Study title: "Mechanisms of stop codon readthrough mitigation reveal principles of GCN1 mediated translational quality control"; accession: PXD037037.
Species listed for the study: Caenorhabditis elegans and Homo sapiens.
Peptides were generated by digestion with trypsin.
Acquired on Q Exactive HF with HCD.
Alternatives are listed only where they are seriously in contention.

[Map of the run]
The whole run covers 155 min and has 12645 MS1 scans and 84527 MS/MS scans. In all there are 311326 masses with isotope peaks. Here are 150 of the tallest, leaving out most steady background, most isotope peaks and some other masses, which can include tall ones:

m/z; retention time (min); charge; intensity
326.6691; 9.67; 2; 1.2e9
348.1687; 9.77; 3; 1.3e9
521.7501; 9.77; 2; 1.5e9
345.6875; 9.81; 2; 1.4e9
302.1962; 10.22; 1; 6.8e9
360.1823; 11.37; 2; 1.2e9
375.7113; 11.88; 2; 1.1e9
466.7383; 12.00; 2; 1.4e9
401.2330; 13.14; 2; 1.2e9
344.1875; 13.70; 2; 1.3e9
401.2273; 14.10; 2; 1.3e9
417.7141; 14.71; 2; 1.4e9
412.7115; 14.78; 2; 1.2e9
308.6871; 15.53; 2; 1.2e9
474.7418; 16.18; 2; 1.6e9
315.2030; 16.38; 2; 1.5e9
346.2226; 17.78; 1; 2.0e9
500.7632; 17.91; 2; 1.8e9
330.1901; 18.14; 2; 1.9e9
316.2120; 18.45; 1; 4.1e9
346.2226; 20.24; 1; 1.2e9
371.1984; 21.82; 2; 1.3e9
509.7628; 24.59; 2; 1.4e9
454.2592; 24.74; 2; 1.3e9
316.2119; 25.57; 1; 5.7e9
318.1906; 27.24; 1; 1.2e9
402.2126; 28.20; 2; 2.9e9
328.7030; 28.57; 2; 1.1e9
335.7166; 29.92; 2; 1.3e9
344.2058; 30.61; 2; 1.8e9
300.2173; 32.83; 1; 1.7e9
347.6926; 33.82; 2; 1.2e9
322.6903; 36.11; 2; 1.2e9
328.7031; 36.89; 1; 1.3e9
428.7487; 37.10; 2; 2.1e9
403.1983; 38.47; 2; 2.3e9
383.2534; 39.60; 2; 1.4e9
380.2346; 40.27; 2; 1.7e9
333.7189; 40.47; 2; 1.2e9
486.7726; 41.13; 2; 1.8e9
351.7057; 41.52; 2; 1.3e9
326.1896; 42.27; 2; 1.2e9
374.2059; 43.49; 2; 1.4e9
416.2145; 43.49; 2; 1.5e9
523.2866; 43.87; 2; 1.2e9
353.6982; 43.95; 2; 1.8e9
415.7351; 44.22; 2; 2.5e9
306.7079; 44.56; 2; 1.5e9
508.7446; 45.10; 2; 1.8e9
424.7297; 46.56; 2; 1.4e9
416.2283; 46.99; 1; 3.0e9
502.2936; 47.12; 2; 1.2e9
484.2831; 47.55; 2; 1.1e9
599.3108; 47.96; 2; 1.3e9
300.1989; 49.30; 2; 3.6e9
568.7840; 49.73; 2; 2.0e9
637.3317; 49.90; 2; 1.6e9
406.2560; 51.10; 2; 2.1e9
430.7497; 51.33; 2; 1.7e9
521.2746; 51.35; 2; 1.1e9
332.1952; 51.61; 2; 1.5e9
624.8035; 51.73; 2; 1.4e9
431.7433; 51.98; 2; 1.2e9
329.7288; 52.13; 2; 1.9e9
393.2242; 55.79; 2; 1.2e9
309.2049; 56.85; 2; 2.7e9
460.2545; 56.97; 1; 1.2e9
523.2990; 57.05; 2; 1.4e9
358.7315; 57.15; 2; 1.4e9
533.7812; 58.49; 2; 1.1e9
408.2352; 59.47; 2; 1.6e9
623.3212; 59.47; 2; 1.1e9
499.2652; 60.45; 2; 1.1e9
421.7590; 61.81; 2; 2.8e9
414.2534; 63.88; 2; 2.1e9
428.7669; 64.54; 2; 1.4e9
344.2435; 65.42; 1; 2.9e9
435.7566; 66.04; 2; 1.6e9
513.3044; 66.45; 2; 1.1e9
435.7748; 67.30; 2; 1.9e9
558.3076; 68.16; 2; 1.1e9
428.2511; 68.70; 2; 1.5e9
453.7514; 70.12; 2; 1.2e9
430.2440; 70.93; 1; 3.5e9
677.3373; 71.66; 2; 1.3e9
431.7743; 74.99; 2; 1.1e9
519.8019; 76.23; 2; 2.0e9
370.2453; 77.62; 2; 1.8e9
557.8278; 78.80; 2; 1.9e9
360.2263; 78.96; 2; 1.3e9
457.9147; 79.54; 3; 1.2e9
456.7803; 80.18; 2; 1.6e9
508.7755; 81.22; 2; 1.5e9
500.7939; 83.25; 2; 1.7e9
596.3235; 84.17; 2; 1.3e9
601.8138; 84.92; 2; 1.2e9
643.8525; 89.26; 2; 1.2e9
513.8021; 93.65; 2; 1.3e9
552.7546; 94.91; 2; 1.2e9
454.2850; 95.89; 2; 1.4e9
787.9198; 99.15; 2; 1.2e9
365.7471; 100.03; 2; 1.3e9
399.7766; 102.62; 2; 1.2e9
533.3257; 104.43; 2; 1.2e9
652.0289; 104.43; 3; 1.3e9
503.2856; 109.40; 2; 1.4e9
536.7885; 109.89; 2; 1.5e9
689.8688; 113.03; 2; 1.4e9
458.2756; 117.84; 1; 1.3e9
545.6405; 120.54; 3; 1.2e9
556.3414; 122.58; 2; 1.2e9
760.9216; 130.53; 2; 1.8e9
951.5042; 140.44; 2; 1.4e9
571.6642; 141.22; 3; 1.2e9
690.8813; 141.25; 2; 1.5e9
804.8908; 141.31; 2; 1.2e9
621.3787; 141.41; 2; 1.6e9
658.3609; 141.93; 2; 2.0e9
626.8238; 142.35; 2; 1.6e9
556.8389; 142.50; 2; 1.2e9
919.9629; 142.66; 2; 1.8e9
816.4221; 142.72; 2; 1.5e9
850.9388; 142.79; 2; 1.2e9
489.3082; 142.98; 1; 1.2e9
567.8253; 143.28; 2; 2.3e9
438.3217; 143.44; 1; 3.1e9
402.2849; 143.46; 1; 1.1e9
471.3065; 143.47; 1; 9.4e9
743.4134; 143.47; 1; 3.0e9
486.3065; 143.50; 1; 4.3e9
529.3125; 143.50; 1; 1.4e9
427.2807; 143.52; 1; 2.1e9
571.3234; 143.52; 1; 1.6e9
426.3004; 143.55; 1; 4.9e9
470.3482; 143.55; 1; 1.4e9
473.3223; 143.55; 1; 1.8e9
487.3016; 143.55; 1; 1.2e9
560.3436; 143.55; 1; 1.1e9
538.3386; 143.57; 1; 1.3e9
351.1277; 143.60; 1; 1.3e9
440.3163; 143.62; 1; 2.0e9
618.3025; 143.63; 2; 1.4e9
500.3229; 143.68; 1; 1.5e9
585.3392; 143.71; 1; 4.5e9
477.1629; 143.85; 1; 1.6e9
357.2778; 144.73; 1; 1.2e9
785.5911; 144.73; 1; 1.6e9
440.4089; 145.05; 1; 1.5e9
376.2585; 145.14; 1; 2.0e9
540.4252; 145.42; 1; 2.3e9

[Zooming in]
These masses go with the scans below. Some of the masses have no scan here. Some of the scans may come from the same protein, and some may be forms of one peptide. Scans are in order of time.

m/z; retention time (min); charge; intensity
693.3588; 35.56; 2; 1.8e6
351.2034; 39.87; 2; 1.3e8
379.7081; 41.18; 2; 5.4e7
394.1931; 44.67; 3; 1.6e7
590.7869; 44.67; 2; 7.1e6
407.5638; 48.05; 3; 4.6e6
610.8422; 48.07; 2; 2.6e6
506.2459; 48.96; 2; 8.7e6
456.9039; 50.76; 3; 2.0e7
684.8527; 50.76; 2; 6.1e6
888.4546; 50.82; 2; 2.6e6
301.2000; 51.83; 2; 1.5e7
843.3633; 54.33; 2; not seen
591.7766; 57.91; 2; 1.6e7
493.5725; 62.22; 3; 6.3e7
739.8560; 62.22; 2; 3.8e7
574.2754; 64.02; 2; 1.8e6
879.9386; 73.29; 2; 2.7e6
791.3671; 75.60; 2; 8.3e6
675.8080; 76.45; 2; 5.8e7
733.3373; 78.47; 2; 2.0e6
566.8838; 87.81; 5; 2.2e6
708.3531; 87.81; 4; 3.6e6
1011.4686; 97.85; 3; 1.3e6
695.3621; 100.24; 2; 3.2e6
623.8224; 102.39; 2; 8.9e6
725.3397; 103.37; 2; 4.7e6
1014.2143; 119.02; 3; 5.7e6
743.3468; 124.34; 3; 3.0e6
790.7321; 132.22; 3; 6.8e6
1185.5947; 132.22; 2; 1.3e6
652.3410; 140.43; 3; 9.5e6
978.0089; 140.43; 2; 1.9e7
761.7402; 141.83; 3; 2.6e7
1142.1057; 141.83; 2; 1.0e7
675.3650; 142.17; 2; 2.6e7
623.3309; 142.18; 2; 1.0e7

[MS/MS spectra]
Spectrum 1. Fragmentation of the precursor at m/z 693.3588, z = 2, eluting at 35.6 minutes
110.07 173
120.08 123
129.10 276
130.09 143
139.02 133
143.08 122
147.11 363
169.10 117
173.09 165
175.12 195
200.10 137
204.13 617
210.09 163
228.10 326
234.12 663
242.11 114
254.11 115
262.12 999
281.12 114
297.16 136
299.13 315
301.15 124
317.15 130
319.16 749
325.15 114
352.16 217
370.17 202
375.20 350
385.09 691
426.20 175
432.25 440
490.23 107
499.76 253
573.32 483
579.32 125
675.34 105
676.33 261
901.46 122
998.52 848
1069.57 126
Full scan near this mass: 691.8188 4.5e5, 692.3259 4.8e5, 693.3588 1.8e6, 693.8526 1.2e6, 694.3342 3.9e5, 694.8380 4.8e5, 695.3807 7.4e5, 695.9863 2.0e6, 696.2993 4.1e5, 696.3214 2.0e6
Candidates: no peptide assigned

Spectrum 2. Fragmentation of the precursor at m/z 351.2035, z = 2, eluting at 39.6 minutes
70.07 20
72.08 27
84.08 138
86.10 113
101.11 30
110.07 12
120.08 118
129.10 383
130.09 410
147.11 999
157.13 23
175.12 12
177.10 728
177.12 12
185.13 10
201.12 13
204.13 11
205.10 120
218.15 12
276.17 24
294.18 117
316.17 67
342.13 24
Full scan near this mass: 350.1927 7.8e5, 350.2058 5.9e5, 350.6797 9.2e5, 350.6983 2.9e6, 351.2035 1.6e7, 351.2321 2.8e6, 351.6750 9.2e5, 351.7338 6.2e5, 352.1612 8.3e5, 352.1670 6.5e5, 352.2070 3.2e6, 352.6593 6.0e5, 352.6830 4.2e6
Candidates: no peptide assigned

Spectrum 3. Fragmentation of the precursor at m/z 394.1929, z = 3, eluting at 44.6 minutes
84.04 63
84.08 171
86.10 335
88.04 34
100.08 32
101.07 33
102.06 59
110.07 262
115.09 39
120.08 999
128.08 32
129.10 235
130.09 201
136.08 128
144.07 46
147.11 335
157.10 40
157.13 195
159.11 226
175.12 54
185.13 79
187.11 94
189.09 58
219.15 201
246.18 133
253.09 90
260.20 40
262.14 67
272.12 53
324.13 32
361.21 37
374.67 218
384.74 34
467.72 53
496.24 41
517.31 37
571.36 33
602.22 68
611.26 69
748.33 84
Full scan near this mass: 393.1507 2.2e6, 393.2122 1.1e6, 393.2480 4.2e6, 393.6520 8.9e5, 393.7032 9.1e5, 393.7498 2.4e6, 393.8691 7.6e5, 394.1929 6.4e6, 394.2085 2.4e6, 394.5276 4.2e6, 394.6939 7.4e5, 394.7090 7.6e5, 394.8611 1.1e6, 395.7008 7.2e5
Candidates:
1) FVSVHDAYDK, probability 0.99
Protein: Purine nucleoside phosphorylase (pnp-1, U4PSA1)
Explained peaks:
120.08: Imm-F
147.11: y_1
110.07: Imm-H
129.10: y_1-H2O
159.11: internal VS-CO
374.67: y_6++
219.15: a_2
130.09: y_1-NH3
84.08: Imm-K-NH3
136.08: Imm-Y
187.11: internal VS
253.09: internal HD
748.33: y_6
611.26: y_5
262.14: y_2
467.72: y_8++
496.24: y_4
88.04: Imm-D
324.13: internal HDA

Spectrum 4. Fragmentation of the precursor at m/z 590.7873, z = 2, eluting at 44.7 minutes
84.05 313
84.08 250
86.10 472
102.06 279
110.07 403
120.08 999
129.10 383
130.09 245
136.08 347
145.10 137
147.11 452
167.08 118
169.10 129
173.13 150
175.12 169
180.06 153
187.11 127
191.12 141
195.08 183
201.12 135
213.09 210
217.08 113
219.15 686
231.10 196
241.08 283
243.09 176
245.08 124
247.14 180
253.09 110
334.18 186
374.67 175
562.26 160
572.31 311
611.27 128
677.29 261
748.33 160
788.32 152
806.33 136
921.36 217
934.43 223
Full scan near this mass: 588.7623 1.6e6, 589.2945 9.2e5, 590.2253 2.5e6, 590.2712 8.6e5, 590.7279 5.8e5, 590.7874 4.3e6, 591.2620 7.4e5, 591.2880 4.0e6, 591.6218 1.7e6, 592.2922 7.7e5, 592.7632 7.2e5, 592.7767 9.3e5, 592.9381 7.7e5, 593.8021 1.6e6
Same neutral mass as scan 3, in a different charge state and at about the same time. Recurring here: scan 3's y_1, y_5, y_6 and y_6++.
Candidates:
1) FVSVHDAYDK, probability 0.99
Protein: Purine nucleoside phosphorylase (pnp-1, U4PSA1)
Explained peaks:
120.08: Imm-F
219.15: a_2
147.11: y_1
110.07: Imm-H
129.10: y_1-H2O
136.08: Imm-Y
84.08: Imm-K-NH3
130.09: y_1-NH3
934.43: y_8
334.18: b_3
247.14: b_2
374.67: y_6++
748.33: y_6
169.10: internal VS-H2O
611.27: y_5
187.11: internal VS
253.09: internal HD

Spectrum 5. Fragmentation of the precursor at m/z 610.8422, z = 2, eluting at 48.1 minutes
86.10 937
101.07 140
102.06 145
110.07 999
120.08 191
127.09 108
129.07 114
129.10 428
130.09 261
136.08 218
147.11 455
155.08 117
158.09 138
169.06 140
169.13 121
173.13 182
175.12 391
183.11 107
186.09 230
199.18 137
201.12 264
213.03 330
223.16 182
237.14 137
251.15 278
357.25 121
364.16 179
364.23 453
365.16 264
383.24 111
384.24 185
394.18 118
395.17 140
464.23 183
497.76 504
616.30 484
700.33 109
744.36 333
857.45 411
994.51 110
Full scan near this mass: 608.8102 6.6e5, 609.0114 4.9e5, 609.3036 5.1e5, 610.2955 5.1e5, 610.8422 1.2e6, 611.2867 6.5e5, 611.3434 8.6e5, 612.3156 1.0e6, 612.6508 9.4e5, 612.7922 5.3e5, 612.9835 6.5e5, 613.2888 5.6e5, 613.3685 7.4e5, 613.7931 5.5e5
Candidates:
1) LLHLQPEQSR, probability 0.99
Protein: Protein SDA1 homolog (pro-3, Q9NEU2)
Explained peaks:
110.07: Imm-H
86.10: Imm-L/I
497.76: y_8++
616.30: y_5
364.23: b_3
857.45: y_7
175.12: y_1
744.36: y_6
251.15: internal LH
223.16: internal LH-CO
102.06: Imm-E
101.07: Imm-Q
158.09: y_1-NH3
199.18: a_2
994.51: y_8

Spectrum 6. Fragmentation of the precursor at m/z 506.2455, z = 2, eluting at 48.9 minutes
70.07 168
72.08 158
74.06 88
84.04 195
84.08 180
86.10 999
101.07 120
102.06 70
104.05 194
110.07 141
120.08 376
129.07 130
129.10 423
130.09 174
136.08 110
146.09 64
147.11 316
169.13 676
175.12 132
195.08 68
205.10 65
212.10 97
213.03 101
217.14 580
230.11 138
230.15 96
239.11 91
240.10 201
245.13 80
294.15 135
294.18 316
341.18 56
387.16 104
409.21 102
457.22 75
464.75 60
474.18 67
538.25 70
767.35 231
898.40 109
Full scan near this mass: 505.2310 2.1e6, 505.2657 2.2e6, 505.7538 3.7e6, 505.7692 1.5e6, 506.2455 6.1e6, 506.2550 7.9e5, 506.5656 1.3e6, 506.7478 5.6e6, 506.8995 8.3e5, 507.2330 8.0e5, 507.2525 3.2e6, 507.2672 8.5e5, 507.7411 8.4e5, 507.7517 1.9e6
Candidates:
1) IMTQEDFK, probability 0.99
Protein: Protein SDA1 homolog (pro-3, Q9NEU2)
Explained peaks:
86.10: Imm-L/I
217.14: a_2
129.10: y_1-H2O
120.08: Imm-F
147.11: y_1
294.18: y_2
767.35: y_6
84.04: Imm-E-H2O
104.05: Imm-M
84.08: Imm-K-NH3
130.09: y_1-NH3
230.11: internal TQ
101.07: Imm-Q
898.40: y_7
409.21: y_3
212.10: internal TQ-H2O
74.06: Imm-T
245.13: b_2
538.25: y_4
102.06: Imm-E
474.18: internal TQED

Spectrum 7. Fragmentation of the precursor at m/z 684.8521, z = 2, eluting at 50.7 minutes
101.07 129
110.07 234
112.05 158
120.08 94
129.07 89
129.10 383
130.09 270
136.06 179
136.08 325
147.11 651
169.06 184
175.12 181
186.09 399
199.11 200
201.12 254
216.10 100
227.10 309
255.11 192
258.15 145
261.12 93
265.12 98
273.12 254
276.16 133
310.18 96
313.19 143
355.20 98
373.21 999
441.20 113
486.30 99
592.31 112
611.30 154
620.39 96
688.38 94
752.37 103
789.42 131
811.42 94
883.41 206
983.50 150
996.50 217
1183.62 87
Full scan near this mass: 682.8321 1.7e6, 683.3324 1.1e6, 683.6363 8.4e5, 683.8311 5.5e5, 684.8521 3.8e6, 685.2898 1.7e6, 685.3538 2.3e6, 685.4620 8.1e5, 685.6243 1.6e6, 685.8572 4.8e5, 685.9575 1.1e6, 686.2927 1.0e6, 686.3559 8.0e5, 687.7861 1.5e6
Candidates:
1) GQSLGHTAMLPEK, probability 0.99
Protein: ATP-dependent zinc metalloprotease YME1 homolog (ymel-1, P54813)
Explained peaks:
373.21: y_3
147.11: y_1
186.09: b_2
129.10: y_1-H2O
227.10: internal PE
130.09: y_1-NH3
201.12: internal SL
273.12: b_3
110.07: Imm-H
996.50: b_10
883.41: b_9
199.11: internal PE-CO
255.11: b_3-H2O
169.06: b_2-NH3
983.50: y_9
258.15: y_2-H2O
276.16: y_2
789.42: y_7
101.07: Imm-Q
592.31: y_11++
752.37: b_8
216.10: internal QS
486.30: y_4
355.20: y_3-H2O
688.38: y_6
1183.62: y_11

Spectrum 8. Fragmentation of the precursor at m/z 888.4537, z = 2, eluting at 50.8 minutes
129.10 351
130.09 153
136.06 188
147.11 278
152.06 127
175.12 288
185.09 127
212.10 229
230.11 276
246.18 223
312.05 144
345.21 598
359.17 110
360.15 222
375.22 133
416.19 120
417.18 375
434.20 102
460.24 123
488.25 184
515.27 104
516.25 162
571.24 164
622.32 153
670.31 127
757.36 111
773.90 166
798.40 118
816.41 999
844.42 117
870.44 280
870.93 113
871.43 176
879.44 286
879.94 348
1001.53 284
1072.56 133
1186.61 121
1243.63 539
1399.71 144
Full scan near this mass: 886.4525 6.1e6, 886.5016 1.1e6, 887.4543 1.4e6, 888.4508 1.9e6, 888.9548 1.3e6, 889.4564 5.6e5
Candidates:
1) QTFGVGNAGKPTQDEVK, probability 0.99
Protein: ATP-dependent zinc metalloprotease YME1 homolog (ymel-1, P54813)
Explained peaks:
816.41: y_7
1243.63: y_12
417.18: b_4-NH3
129.10: y_1-H2O
879.94: precursor-NH3++
879.44: precursor-H2O++
1001.53: y_9
147.11: y_1
230.11: b_2
212.10: b_2-H2O
246.18: y_2
360.15: b_3-NH3
773.90: y_15++
571.24: internal PTQDE
516.25: b_5-NH3
130.09: y_1-NH3
622.32: y_12++
1399.71: y_14
1072.56: y_10
375.22: y_3
1186.61: y_11
416.19: b_4-H2O
798.40: y_7-H2O
757.36: b_8-H2O
359.17: b_3-H2O
434.20: b_4

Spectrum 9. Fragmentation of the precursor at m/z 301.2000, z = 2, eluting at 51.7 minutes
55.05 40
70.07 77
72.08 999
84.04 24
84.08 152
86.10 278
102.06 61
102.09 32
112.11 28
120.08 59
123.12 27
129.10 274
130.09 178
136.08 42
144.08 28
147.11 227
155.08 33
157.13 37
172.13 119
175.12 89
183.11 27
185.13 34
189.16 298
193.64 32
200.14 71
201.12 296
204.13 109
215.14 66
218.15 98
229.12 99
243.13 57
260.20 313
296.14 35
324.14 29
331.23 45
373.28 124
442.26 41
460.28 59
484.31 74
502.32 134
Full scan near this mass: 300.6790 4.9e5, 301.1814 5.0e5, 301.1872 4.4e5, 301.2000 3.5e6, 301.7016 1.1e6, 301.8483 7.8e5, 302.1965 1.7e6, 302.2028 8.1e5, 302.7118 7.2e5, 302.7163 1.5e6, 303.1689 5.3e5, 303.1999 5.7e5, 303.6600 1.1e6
Candidates: no reliable match

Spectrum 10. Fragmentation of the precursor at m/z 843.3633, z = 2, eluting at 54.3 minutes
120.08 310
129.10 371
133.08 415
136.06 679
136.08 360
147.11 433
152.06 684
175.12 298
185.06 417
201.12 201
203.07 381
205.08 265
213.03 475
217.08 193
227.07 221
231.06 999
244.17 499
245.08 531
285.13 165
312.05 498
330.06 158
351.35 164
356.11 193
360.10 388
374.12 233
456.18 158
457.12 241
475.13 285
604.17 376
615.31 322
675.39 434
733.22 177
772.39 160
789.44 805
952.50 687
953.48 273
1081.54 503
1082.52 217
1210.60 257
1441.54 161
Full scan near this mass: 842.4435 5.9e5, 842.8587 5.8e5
Candidates:
1) DDEDEEYNGFARPK with an M+1 precursor, probability 0.99
Protein: Protein SDA1 homolog (pro-3, Q9NEU2)
Explained peaks:
231.06: b_2
789.44: y_7
952.50: y_8
245.08: internal DE
1081.54: y_9
244.17: y_2
675.39: y_6
147.11: y_1
360.10: b_3
203.07: a_2
604.17: b_5
129.10: y_1-H2O
136.08: Imm-Y
120.08: Imm-F
475.13: b_4
1210.60: y_10
457.12: b_4-H2O
374.12: internal EDE
227.07: internal DE-H2O
217.08: internal DE-CO
356.11: internal EDE-H2O
733.22: b_6
1441.54: b_12

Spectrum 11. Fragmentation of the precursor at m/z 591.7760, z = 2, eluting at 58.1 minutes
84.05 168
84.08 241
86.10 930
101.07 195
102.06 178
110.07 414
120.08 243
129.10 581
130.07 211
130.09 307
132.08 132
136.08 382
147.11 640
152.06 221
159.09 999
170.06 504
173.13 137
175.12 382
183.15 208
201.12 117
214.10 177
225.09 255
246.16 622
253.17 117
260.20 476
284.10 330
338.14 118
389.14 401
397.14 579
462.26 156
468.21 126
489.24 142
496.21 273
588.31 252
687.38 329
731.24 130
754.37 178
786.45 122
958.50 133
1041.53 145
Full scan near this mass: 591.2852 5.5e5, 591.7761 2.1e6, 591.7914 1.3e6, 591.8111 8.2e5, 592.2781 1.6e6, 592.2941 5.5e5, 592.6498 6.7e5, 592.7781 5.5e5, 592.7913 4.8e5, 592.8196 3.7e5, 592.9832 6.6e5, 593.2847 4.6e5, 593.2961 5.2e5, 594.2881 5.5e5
Candidates:
1) WNQYESDLK, probability 0.99
Protein: ATP-dependent zinc metalloprotease YME1 homolog (ymel-1, P54813)
Explained peaks:
159.09: Imm-W
86.10: Imm-L/I
147.11: y_1
129.10: y_1-H2O
260.20: y_2
136.08: Imm-Y
284.10: b_2-NH3
130.09: y_1-NH3
84.08: Imm-K-NH3
101.07: Imm-Q
754.37: y_6
102.06: Imm-E
84.05: Imm-E-H2O
462.26: y_4

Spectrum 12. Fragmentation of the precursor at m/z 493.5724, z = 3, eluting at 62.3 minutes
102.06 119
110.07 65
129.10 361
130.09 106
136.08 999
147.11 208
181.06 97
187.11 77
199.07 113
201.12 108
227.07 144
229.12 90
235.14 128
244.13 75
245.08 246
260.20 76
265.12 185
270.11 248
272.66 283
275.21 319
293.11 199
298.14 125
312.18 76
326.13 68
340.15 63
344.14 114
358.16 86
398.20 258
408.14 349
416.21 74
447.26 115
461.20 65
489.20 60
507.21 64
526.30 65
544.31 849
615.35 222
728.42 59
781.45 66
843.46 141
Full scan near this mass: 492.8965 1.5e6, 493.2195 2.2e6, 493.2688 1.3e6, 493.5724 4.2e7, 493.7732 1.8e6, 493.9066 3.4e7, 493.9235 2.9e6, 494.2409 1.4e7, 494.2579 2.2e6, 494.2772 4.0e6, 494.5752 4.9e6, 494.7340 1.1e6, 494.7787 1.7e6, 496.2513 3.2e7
Candidates:
1) EDVYEDLAPGDKK, probability 0.99
Protein: Lipoprotein (C17F3.1, O44946)
Explained peaks:
136.08: Imm-Y
544.31: y_5
129.10: y_1-H2O
408.14: internal YED
275.21: y_2
272.66: y_5++
398.20: internal PGDK
270.11: internal PGD
245.08: b_2
615.35: y_6
147.11: y_1
293.11: internal YE
265.12: internal YE-CO
227.07: b_2-H2O
843.46: y_8
102.06: a_1
447.26: y_4
344.14: b_3
201.12: internal DL-CO
130.09: y_1-NH3
229.12: internal DL
358.16: internal EDL
187.11: y_3-NH3++
244.13: internal DK
326.13: b_3-H2O
526.30: y_5-H2O
507.21: b_4
340.15: internal EDL-H2O
489.20: b_4-H2O
728.42: y_7

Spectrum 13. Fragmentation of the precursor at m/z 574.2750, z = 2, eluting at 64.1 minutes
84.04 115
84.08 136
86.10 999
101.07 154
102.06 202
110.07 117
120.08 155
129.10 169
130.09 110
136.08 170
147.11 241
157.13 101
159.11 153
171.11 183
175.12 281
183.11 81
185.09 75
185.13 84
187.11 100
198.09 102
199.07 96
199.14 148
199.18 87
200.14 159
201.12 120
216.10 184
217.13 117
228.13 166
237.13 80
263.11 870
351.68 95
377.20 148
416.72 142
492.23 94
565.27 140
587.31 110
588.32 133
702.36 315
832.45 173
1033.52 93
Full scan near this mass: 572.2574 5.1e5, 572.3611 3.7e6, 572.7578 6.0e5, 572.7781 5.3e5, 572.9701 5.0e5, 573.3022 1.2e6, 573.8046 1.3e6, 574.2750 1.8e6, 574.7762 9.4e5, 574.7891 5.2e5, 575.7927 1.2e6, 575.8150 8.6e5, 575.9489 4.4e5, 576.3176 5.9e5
Candidates:
1) QSETPLDMAR, probability 0.99
Protein: Palmitoyltransferase (dhhc-14, H2KYE9)
Explained peaks:
86.10: Imm-L/I
702.36: y_6
175.12: y_1
102.06: Imm-E
216.10: b_2
101.07: a_1
377.20: y_3
565.27: precursor-H2O++
84.04: Imm-E-H2O
198.09: b_2-H2O
199.07: b_2-NH3
351.68: y_6++
492.23: y_4

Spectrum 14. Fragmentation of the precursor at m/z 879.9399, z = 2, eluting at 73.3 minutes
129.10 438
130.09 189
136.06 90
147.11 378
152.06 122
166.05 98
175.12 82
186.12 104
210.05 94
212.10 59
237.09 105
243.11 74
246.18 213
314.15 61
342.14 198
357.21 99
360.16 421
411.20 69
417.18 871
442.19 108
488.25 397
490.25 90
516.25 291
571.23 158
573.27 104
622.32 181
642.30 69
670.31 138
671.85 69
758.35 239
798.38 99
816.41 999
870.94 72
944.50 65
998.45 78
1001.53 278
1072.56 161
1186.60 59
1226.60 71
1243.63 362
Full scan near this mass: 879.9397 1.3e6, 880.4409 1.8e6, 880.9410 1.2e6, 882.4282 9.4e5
Against scan 8, this peptide measures about 17.03 Da lighter. Shared peaks include that scan's y_1, y_2, y_7, y_9, y_10, y_11, y_12 and y_12++. Shifted by that mass: that scan's b_4 to 417.18.
Candidates:
1) (-17.03)-QTFGVGNAGKPTQDEVK, probability 0.99
Protein: ATP-dependent zinc metalloprotease YME1 homolog (ymel-1, P54813)
Explained peaks:
816.41: y_7
417.18: b_4
129.10: y_1-H2O
360.16: b_3
488.25: a_5
147.11: y_1
1243.63: y_12
516.25: b_5
1001.53: y_9
758.35: b_8
246.18: y_2
342.14: b_3-H2O
130.09: y_1-NH3
622.32: y_12++
1072.56: y_10
571.23: internal PTQDE
670.31: internal PTQDEV
442.19: internal PTQD
186.12: internal GK
573.27: b_6
357.21: y_3-H2O
490.25: y_4
243.11: internal GNA
870.94: precursor-H2O++
1226.60: y_12-NH3
671.85: y_13++
944.50: y_8
1186.60: y_11

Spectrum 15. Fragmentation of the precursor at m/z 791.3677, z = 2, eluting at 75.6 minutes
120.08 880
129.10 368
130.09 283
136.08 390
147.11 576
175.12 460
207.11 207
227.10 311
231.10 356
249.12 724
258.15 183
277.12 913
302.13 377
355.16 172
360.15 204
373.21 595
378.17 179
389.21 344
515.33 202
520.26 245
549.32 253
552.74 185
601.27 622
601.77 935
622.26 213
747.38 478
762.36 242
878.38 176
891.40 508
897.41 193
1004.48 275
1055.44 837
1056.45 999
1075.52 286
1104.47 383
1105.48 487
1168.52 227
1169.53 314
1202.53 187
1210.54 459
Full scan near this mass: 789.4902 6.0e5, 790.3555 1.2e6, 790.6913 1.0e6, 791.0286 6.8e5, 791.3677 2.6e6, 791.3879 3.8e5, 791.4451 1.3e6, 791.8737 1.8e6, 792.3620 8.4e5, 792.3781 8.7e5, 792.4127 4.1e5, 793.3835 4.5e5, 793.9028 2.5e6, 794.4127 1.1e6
Candidates:
1) FETEAIENQMNQK, probability 0.99
Protein: U3 small nucleolar ribonucleoprotein protein MPP10 (CELE_Y75B8A.7, Q9XW58)
Explained peaks:
277.12: b_2
120.08: Imm-F
249.12: a_2
147.11: y_1
891.40: y_7
302.13: internal TEA
129.10: y_1-H2O
389.21: y_3
1075.52: y_9
130.09: y_1-NH3
1004.48: y_8
520.26: y_4
762.36: y_6
360.15: b_3-H2O
258.15: y_2-NH3
378.17: b_3

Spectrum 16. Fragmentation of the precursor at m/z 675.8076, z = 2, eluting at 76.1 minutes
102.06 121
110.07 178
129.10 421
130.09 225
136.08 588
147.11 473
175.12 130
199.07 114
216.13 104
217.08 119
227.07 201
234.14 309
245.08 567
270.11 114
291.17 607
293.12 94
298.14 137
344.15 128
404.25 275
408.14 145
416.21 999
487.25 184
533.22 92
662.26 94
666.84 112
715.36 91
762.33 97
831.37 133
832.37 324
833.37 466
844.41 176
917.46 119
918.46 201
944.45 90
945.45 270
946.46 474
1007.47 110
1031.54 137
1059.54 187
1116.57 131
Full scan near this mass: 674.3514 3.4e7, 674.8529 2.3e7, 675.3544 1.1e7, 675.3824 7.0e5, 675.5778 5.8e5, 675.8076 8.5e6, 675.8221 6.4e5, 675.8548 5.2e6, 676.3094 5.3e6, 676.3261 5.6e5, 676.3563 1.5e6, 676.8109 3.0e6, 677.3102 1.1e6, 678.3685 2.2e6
Compared with scan 12, this peptide measures about 128.09 Da lighter. Shared peaks include that scan's b_2, b_3 and y_1. Moved by the same mass: that scan's y_5 to 416.21 (y_4 here), y_6 to 487.25 (y_5 here), y_8 to 715.36 (y_7 here).
Candidates:
1) EDVYEDLAPGDK, probability 0.99
Protein: Lipoprotein (C17F3.1, O44946)
Explained peaks:
416.21: y_4
136.08: Imm-Y
245.08: b_2
147.11: y_1
129.10: y_1-H2O
130.09: y_1-NH3
227.07: b_2-H2O
487.25: y_5
844.41: y_8
408.14: internal YED
344.15: b_3
102.06: a_1
217.08: a_2
270.11: internal PGD
1007.47: y_9
293.12: internal YE
715.36: y_7

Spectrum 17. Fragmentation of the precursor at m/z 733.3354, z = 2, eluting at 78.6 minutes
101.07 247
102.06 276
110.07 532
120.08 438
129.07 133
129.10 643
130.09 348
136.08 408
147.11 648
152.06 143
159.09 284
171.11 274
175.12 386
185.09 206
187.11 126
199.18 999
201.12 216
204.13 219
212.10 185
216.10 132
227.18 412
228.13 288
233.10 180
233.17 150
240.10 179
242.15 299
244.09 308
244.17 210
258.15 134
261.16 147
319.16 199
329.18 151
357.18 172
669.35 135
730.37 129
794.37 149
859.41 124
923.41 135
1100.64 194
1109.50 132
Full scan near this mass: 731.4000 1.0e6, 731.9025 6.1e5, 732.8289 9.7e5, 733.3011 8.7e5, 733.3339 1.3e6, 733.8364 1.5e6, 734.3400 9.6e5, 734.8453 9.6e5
Candidates:
1) IGGEWELM(+15.99)NTDGK, probability 0.99
Protein: Thioredoxin domain-containing protein (sco-1, Q17557)
Explained peaks:
147.11: y_1
129.10: y_1-H2O
130.09: y_1-NH3
244.09: internal GGE
228.13: b_3
159.09: Imm-W
102.06: Imm-E
171.11: b_2
204.13: y_2
319.16: y_3
357.18: b_4
329.18: a_4
794.37: y_7
923.41: y_8
1109.50: y_9
730.37: y_7-CH4SO
187.11: y_2-NH3
859.41: y_8-CH4SO

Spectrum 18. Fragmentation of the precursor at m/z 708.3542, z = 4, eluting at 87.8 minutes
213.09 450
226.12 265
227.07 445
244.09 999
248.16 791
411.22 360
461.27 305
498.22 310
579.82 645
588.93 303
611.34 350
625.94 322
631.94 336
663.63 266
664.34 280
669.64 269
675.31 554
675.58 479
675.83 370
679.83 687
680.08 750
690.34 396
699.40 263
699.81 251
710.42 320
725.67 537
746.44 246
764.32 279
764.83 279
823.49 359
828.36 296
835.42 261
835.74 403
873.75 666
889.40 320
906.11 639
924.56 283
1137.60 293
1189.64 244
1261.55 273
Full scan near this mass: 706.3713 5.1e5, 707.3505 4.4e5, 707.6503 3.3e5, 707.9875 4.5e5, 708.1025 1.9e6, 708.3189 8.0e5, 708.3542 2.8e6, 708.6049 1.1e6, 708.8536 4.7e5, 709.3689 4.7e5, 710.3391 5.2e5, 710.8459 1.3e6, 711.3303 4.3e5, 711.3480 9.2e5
Candidates:
1) IPDEEANRNTAYHEAGHTLVSLYTK with an M+1 precursor, probability 0.90
Protein: ATP-dependent zinc metalloprotease YME1 homolog (ymel-1, P54813)
Explained peaks:
248.16: y_2
680.08: y_24++++ isotope
679.83: y_24++++
873.75: y_23+++
906.11: y_24+++
411.22: y_3
823.49: y_7
611.34: y_5
710.42: y_6
669.64: b_18+++
835.42: y_22+++
1189.64: y_11

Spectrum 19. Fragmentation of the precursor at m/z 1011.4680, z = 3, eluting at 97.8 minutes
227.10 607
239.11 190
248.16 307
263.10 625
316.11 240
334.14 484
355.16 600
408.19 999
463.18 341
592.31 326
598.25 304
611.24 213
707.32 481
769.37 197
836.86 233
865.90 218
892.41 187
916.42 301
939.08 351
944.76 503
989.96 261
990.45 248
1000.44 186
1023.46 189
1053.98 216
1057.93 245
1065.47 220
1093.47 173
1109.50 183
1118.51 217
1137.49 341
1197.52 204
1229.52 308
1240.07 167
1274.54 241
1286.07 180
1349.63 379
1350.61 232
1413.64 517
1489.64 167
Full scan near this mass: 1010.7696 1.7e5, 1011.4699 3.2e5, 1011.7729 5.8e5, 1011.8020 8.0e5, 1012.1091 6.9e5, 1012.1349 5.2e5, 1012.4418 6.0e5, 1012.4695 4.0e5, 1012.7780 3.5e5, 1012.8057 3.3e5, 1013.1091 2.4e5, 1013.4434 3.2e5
Candidates:
1) SIPEQNEQQFTLQNTHNMNADAIC(+57.02)TK, probability 0.90
Protein: AP complex subunit beta (apb-1, Q9N4F3)
Explained peaks:
408.19: y_3
355.16: internal PEQ
944.76: y_24+++
1137.49: y_10
592.31: y_5
248.16: y_2
598.25: internal PEQNE
916.42: y_16++
989.96: y_17++
1274.54: y_11
865.90: y_15++
1053.98: y_18++
1023.46: y_9
892.41: y_8
1109.50: y_19-NH3++
1489.64: y_13

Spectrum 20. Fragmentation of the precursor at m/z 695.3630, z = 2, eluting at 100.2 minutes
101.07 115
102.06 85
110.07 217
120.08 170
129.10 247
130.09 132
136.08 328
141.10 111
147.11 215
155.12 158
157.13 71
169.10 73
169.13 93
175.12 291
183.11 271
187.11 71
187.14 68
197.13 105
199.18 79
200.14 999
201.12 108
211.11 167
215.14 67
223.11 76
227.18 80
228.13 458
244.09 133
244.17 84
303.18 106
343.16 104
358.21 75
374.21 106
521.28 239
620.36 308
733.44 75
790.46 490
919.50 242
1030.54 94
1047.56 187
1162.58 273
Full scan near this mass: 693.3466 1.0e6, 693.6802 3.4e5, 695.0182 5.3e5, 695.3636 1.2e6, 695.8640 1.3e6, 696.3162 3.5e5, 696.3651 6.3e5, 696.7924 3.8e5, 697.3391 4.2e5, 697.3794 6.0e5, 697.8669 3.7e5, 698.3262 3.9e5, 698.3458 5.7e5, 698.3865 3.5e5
Candidates:
1) NLDQEGIVFAGAR, probability 0.99
Protein: DNA-directed RNA polymerase subunit beta (rpc-2, Q27492)
Explained peaks:
200.14: a_2
790.46: y_8
228.13: b_2
620.36: y_6
175.12: y_1
1162.58: y_11
919.50: y_9
521.28: y_5
1047.56: y_10
120.08: Imm-F
211.11: b_2-NH3
244.09: internal DQ
101.07: Imm-Q
303.18: y_3
374.21: y_4
343.16: b_3
1030.54: y_10-NH3
102.06: Imm-E
733.44: y_7

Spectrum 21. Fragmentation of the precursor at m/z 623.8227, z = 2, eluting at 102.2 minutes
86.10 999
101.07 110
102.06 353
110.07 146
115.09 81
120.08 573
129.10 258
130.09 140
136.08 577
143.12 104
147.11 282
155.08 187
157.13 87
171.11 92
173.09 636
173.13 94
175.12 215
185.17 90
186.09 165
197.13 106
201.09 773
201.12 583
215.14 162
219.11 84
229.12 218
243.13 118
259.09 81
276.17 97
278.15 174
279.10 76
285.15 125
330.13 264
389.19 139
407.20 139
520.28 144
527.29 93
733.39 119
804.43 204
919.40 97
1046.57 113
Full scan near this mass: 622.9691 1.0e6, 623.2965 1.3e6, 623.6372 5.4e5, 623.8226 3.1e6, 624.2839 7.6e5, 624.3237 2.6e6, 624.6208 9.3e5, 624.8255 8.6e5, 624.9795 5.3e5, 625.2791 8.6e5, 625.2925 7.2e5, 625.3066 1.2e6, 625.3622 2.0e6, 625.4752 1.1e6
Candidates:
1) AEEIANVIEMK, probability 0.99
Protein: Thioredoxin domain-containing protein (sco-1, Q17557)
Explained peaks:
86.10: Imm-L/I
201.09: b_2
173.09: a_2
102.06: Imm-E
147.11: y_1
330.13: b_3
129.10: y_1-H2O
804.43: y_7
278.15: y_2
186.09: internal AN
215.14: internal EI-CO
520.28: y_4
130.09: y_1-NH3
389.19: y_3-H2O
407.20: y_3
285.15: internal ANV
733.39: y_6
243.13: internal EI
1046.57: y_9
259.09: internal EE

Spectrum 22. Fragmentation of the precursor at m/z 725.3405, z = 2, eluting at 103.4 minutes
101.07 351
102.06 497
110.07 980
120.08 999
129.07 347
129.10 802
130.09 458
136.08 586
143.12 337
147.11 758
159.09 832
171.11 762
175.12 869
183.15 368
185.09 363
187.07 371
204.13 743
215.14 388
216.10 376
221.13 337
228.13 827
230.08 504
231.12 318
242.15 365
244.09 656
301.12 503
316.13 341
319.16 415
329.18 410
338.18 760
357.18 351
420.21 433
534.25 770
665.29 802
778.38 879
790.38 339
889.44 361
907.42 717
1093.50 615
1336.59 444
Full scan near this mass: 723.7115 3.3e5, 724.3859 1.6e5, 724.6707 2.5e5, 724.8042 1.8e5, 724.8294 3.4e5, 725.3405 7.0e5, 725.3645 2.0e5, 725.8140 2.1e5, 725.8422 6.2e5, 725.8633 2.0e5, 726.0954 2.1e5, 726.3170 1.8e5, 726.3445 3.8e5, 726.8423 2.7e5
Compared with scan 17, the neutral mass is about 15.99 Da lighter. Shared peaks include scan 17's b_2, b_3, b_4, y_1, y_2 and y_3. Moved by the same mass: that scan's y_7 to 778.38, y_8 to 907.42, y_9 to 1093.50.
Candidates:
1) IGGEWELMNTDGK, probability 0.99
Protein: Thioredoxin domain-containing protein (sco-1, Q17557)
Explained peaks:
778.38: y_7
159.09: Imm-W
228.13: b_3
129.10: y_1-H2O
665.29: y_6
534.25: y_5
171.11: b_2
147.11: y_1
204.13: y_2
907.42: y_8
244.09: internal GGE
1093.50: y_9
102.06: Imm-E
130.09: y_1-NH3
1336.59: y_12
420.21: y_4
319.16: y_3
329.18: a_4
216.10: internal NT
187.07: internal GE
357.18: b_4
316.13: internal EW
143.12: a_2

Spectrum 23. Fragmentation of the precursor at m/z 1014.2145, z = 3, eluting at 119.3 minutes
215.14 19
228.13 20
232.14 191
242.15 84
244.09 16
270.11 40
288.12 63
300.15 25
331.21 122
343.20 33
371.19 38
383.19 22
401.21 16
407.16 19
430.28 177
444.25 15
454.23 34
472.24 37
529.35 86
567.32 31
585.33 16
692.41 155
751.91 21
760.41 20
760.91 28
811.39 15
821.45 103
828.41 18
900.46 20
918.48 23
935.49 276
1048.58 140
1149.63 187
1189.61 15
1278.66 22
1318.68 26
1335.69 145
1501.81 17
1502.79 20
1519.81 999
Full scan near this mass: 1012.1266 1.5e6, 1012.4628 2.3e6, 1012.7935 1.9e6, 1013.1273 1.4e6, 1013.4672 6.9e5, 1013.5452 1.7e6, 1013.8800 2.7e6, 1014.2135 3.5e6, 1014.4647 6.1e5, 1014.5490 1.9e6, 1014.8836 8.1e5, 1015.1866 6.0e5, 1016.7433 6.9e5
Candidates: no peptide assigned

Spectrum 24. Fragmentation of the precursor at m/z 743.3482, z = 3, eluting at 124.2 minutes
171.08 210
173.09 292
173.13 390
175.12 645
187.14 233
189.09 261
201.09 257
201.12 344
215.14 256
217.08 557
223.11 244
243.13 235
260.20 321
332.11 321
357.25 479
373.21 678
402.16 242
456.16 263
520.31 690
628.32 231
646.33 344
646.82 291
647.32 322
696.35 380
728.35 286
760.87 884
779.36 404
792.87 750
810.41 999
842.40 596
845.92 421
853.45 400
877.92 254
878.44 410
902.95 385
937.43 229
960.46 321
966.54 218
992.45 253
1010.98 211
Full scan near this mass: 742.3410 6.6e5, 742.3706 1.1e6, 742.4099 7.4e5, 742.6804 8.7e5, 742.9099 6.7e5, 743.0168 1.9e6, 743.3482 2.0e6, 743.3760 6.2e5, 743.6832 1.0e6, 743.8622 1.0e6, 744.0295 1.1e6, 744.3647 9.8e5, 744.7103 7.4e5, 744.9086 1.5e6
Candidates:
1) AATDNAVEVTM(+15.99)AYLDEARDR with an M+1 precursor, probability 0.90
Protein: ATP-dependent zinc metalloprotease YME1 homolog (ymel-1, P54813)
Explained peaks:
810.41: y_14-CH4SO++
760.87: y_13-CH4SO++
792.87: y_13++
175.12: y_1
842.40: y_14++
845.92: y_15-CH4SO++
696.35: y_12-CH4SO++
646.33: y_5
960.46: y_17-CH4SO++
728.35: y_12++
877.92: y_15++
992.45: y_17++
402.16: internal ATDN
628.32: y_5-H2O

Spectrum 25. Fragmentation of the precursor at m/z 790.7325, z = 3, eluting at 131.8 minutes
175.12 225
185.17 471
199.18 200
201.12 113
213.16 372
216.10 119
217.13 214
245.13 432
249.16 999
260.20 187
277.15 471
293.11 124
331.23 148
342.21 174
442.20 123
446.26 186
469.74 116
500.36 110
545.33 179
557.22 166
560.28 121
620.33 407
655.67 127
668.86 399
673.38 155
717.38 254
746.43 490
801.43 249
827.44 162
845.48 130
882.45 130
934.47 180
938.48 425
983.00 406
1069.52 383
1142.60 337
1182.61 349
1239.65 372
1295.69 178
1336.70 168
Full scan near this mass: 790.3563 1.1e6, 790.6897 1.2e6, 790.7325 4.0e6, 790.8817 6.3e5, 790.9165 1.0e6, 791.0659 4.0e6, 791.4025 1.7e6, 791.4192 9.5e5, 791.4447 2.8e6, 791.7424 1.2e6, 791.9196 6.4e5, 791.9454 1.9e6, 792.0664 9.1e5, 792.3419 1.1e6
Candidates:
1) IYEPSQEDLLLMHQLQQER, probability 0.99
Protein: TMEM (Human TransMEMbrane protein) homolog (tmem-39, O01870)
Explained peaks:
249.16: a_2
277.15: b_2
938.48: y_7
983.00: y_16++
1069.52: y_8
1182.61: y_9
801.43: y_6
175.12: y_1
934.47: y_15++
1295.69: y_10
557.22: internal PSQED
882.45: y_14-NH3++
655.67: y_16+++
293.11: internal YE
442.20: internal EPSQ
560.28: y_4
216.10: internal SQ
469.74: y_7++

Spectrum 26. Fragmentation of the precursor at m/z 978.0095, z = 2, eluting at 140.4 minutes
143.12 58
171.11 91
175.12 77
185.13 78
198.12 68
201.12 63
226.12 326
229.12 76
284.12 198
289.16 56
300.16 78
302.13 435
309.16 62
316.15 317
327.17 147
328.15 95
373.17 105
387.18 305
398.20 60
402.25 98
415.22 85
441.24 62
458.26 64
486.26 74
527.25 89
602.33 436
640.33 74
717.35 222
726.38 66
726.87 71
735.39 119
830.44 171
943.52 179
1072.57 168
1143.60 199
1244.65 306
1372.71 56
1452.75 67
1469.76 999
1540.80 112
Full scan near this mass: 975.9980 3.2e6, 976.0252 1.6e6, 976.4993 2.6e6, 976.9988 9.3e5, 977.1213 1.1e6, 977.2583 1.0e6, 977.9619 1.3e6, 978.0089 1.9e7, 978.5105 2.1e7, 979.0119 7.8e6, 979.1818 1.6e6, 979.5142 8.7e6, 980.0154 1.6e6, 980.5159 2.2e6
Candidates:
1) VSDLAPQTAELIDAEINR, probability 0.99
Protein: ATP-dependent zinc metalloprotease YME1 homolog (ymel-1, P54813)
Explained peaks:
1469.76: y_13
602.33: y_5
302.13: b_3
226.12: internal PQ
316.15: internal SDL
1244.65: y_11
717.35: y_6
1143.60: y_10
284.12: b_3-H2O
943.52: y_8
830.44: y_7
1072.57: y_9
327.17: internal PQT
735.39: y_13++
1540.80: y_14
402.25: y_3
527.25: internal PQTAE
415.22: b_4
300.16: internal DLA
185.13: internal LA
175.12: y_1
229.12: internal DL
640.33: internal PQTAEL
486.26: b_5
726.87: y_13-NH3++
198.12: internal PQ-CO
1452.75: y_13-NH3
726.38: y_13-H2O++
458.26: a_5
201.12: internal DL-CO
309.16: internal PQT-H2O
398.20: internal APQT
1372.71: y_12
289.16: y_2

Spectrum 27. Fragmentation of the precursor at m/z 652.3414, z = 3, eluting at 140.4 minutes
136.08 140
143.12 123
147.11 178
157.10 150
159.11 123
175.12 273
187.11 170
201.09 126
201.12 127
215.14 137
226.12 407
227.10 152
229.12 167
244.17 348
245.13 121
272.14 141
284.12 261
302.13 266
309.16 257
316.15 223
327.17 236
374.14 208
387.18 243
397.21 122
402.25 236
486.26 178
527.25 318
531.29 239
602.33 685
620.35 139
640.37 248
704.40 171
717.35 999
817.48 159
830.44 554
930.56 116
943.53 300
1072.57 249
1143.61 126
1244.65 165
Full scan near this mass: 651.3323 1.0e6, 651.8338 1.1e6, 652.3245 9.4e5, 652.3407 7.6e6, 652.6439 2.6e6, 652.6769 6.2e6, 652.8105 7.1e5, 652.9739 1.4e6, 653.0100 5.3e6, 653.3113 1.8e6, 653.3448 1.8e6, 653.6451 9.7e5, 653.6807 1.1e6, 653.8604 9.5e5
The same neutral mass as scan 26, at another charge and at about the same time. Recurring here: scan 26's y_3, y_5, y_6, y_7, y_8, y_9, y_10 and y_11.
Candidates:
1) VSDLAPQTAELIDAEINR, probability 0.99
Protein: ATP-dependent zinc metalloprotease YME1 homolog (ymel-1, P54813)
Explained peaks:
717.35: y_6
602.33: y_5
830.44: y_7
226.12: internal PQ
527.25: internal PQTAE
943.53: y_8
175.12: y_1
302.13: b_3
284.12: b_3-H2O
309.16: internal PQT-H2O
1072.57: y_9
531.29: y_4
327.17: internal PQT
402.25: y_3
316.15: internal SDL
486.26: b_5
187.11: b_2
229.12: internal DL
1244.65: y_11
272.14: y_2-NH3
201.12: internal DL-CO
1143.61: y_10
201.09: internal AE
159.11: a_2
397.21: b_4-H2O

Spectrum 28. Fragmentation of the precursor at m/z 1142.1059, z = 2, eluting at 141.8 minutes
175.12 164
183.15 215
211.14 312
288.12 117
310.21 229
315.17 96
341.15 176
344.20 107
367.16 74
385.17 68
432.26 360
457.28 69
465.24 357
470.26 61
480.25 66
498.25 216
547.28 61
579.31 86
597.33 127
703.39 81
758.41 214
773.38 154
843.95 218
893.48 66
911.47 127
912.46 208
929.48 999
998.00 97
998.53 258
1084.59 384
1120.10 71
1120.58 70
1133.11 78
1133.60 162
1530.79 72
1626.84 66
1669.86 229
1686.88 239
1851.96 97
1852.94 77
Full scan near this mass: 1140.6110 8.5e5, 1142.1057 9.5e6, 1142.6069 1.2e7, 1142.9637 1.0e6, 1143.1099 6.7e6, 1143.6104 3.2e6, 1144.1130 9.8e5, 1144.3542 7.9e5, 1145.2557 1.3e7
Candidates:
1) DATPIVPVFISVDPERDSVAR, probability 0.99
Protein: Thioredoxin domain-containing protein (sco-1, Q17557)
Explained peaks:
929.48: y_8
1084.59: y_20++
432.26: y_4
211.14: internal PI
1686.88: y_15
310.21: internal PIV
1669.86: y_15-NH3
843.95: y_15++
498.25: b_5
183.15: internal PI-CO
912.46: y_8-NH3
175.12: y_1
1133.60: precursor-NH3++
911.47: y_8-H2O
597.33: b_6
288.12: b_3
344.20: internal PVF
1851.96: b_17
579.31: b_6-H2O
703.39: y_6
367.16: b_4-H2O
457.28: internal PVFI
385.17: b_4
480.25: b_5-H2O
893.48: y_16++
547.28: y_5
470.26: a_5

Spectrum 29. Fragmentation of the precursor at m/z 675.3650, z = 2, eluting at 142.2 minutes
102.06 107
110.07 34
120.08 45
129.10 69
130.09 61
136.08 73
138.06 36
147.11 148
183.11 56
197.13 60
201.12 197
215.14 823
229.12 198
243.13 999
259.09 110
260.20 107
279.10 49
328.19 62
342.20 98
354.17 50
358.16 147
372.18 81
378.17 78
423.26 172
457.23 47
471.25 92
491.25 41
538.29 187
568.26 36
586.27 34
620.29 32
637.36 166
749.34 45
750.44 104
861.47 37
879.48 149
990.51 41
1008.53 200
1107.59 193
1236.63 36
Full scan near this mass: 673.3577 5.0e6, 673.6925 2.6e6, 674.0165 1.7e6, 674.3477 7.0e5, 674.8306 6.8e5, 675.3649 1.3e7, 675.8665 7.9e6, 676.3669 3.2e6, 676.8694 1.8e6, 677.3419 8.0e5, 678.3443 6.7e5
Candidates:
1) LEVEEIVDYLK, probability 0.99
Protein: ATP-dependent zinc metalloprotease YME1 homolog (ymel-1, P54813)
Explained peaks:
243.13: b_2
215.14: a_2
1008.53: y_8
229.12: internal EV
201.12: internal EV-CO
1107.59: y_9
538.29: y_4
423.26: y_3
637.36: y_5
879.48: y_7
147.11: y_1
358.16: internal EVE
259.09: internal EE
102.06: Imm-E
260.20: y_2
750.44: y_6
342.20: b_3
471.25: b_4
372.18: internal EEI
378.17: internal VDY
136.08: Imm-Y
129.10: y_1-H2O
328.19: internal IVD
130.09: y_1-NH3
354.17: internal EEI-H2O
279.10: internal DY
457.23: internal EIVD
491.25: internal IVDY
990.51: y_8-H2O
861.47: y_7-H2O
1236.63: y_10

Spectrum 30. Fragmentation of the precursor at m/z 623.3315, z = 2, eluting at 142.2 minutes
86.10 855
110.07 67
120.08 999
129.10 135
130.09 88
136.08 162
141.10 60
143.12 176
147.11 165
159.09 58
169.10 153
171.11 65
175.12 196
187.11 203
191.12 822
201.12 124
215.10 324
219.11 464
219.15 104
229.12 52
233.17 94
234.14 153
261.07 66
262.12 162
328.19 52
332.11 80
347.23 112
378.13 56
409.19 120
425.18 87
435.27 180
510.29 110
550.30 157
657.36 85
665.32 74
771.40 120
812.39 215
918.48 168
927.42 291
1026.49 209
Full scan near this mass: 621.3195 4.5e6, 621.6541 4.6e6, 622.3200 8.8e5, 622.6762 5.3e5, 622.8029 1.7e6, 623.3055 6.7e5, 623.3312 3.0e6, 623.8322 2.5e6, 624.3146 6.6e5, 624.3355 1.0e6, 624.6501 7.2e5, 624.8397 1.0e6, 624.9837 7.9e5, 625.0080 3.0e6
Candidates:
1) VDIFNFYLSK, probability 0.99
Protein: ATP-dependent zinc metalloprotease YME1 homolog (ymel-1, P54813)
Explained peaks:
120.08: Imm-F
86.10: Imm-L/I
215.10: b_2
187.11: a_2
918.48: y_7
147.11: y_1
262.12: internal FN
136.08: Imm-Y
234.14: y_2
129.10: y_1-H2O
201.12: internal LS
409.19: internal FNF
771.40: y_6
347.23: y_3
510.29: y_4
130.09: y_1-NH3
425.18: internal NFY
657.36: y_5
328.19: b_3
229.12: internal DI

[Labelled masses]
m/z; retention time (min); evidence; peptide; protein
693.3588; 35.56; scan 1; no label; -
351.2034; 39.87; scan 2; no label; -
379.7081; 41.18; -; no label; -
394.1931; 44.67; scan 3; FVSVHDAYDK; pnp-1
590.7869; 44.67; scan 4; FVSVHDAYDK; pnp-1
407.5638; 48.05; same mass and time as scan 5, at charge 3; LLHLQPEQSR; pro-3
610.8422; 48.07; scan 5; LLHLQPEQSR; pro-3
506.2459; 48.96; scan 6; IMTQEDFK; pro-3
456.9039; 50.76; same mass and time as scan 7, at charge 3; GQSLGHTAMLPEK; ymel-1
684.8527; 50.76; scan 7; GQSLGHTAMLPEK; ymel-1
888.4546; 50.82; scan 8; QTFGVGNAGKPTQDEVK; ymel-1
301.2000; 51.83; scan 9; no label; -
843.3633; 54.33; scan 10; DDEDEEYNGFARPK with an M+1 precursor; pro-3
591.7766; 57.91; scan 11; WNQYESDLK; ymel-1
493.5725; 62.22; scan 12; EDVYEDLAPGDKK; C17F3.1
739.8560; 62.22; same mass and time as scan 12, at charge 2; EDVYEDLAPGDKK; C17F3.1
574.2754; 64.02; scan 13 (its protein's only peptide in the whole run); QSETPLDMAR; dhhc-14 (rests on one peptide)
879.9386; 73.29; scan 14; (-17.03)-QTFGVGNAGKPTQDEVK; ymel-1
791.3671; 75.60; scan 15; FETEAIENQMNQK; U3 small nucleolar ribonucleoprotein protein MPP10 (Q9XW58)
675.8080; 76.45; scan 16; EDVYEDLAPGDK; C17F3.1
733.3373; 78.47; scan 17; IGGEWELM(+15.99)NTDGK; sco-1
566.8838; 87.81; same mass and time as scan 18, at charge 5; IPDEEANRNTAYHEAGHTLVSLYTK with an M+1 precursor; ymel-1
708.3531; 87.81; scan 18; IPDEEANRNTAYHEAGHTLVSLYTK with an M+1 precursor; ymel-1
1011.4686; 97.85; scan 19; SIPEQNEQQFTLQNTHNMNADAIC(+57.02)TK; apb-1
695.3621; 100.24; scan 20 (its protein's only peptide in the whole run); NLDQEGIVFAGAR; rpc-2 (rests on one peptide)
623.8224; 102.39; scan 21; AEEIANVIEMK; sco-1
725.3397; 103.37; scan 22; IGGEWELMNTDGK; sco-1
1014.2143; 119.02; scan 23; no label; -
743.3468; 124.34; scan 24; AATDNAVEVTM(+15.99)AYLDEARDR with an M+1 precursor; ymel-1
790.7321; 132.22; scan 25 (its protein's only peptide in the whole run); IYEPSQEDLLLMHQLQQER; tmem-39 (rests on one peptide)
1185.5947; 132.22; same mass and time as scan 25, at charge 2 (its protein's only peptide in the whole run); IYEPSQEDLLLMHQLQQER; tmem-39 (rests on one peptide)
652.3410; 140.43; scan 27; VSDLAPQTAELIDAEINR; ymel-1
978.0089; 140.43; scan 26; VSDLAPQTAELIDAEINR; ymel-1
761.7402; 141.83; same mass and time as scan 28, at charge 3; DATPIVPVFISVDPERDSVAR; sco-1
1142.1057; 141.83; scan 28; DATPIVPVFISVDPERDSVAR; sco-1
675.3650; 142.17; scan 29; LEVEEIVDYLK; ymel-1
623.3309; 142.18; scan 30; VDIFNFYLSK; ymel-1

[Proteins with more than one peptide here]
- Scans 5, 6 and 10: 3 peptides of Protein SDA1 homolog (pro-3, Q9NEU2). These scans cover residues 78-87, 505-518 and 651-658 of its 801 residues.
- Scans 7, 8, 11, 14, 18, 24, 26, 27, 29 and 30: 8 peptides of ATP-dependent zinc metalloprotease YME1 homolog (ymel-1, P54813). These scans cover residues 113-129, 154-162, 258-268, 422-431, 466-485, 497-521, 535-547 and 625-642 of its 723 residues.
- Scans 12 and 16: 2 peptides of Lipoprotein (C17F3.1, O44946). These scans cover residues 76-88 of its 88 residues.
- Scans 17, 21, 22 and 28: 3 peptides of Thioredoxin domain-containing protein (sco-1, Q17557). These scans cover residues 137-149, 193-213 and 286-296 of its 312 residues.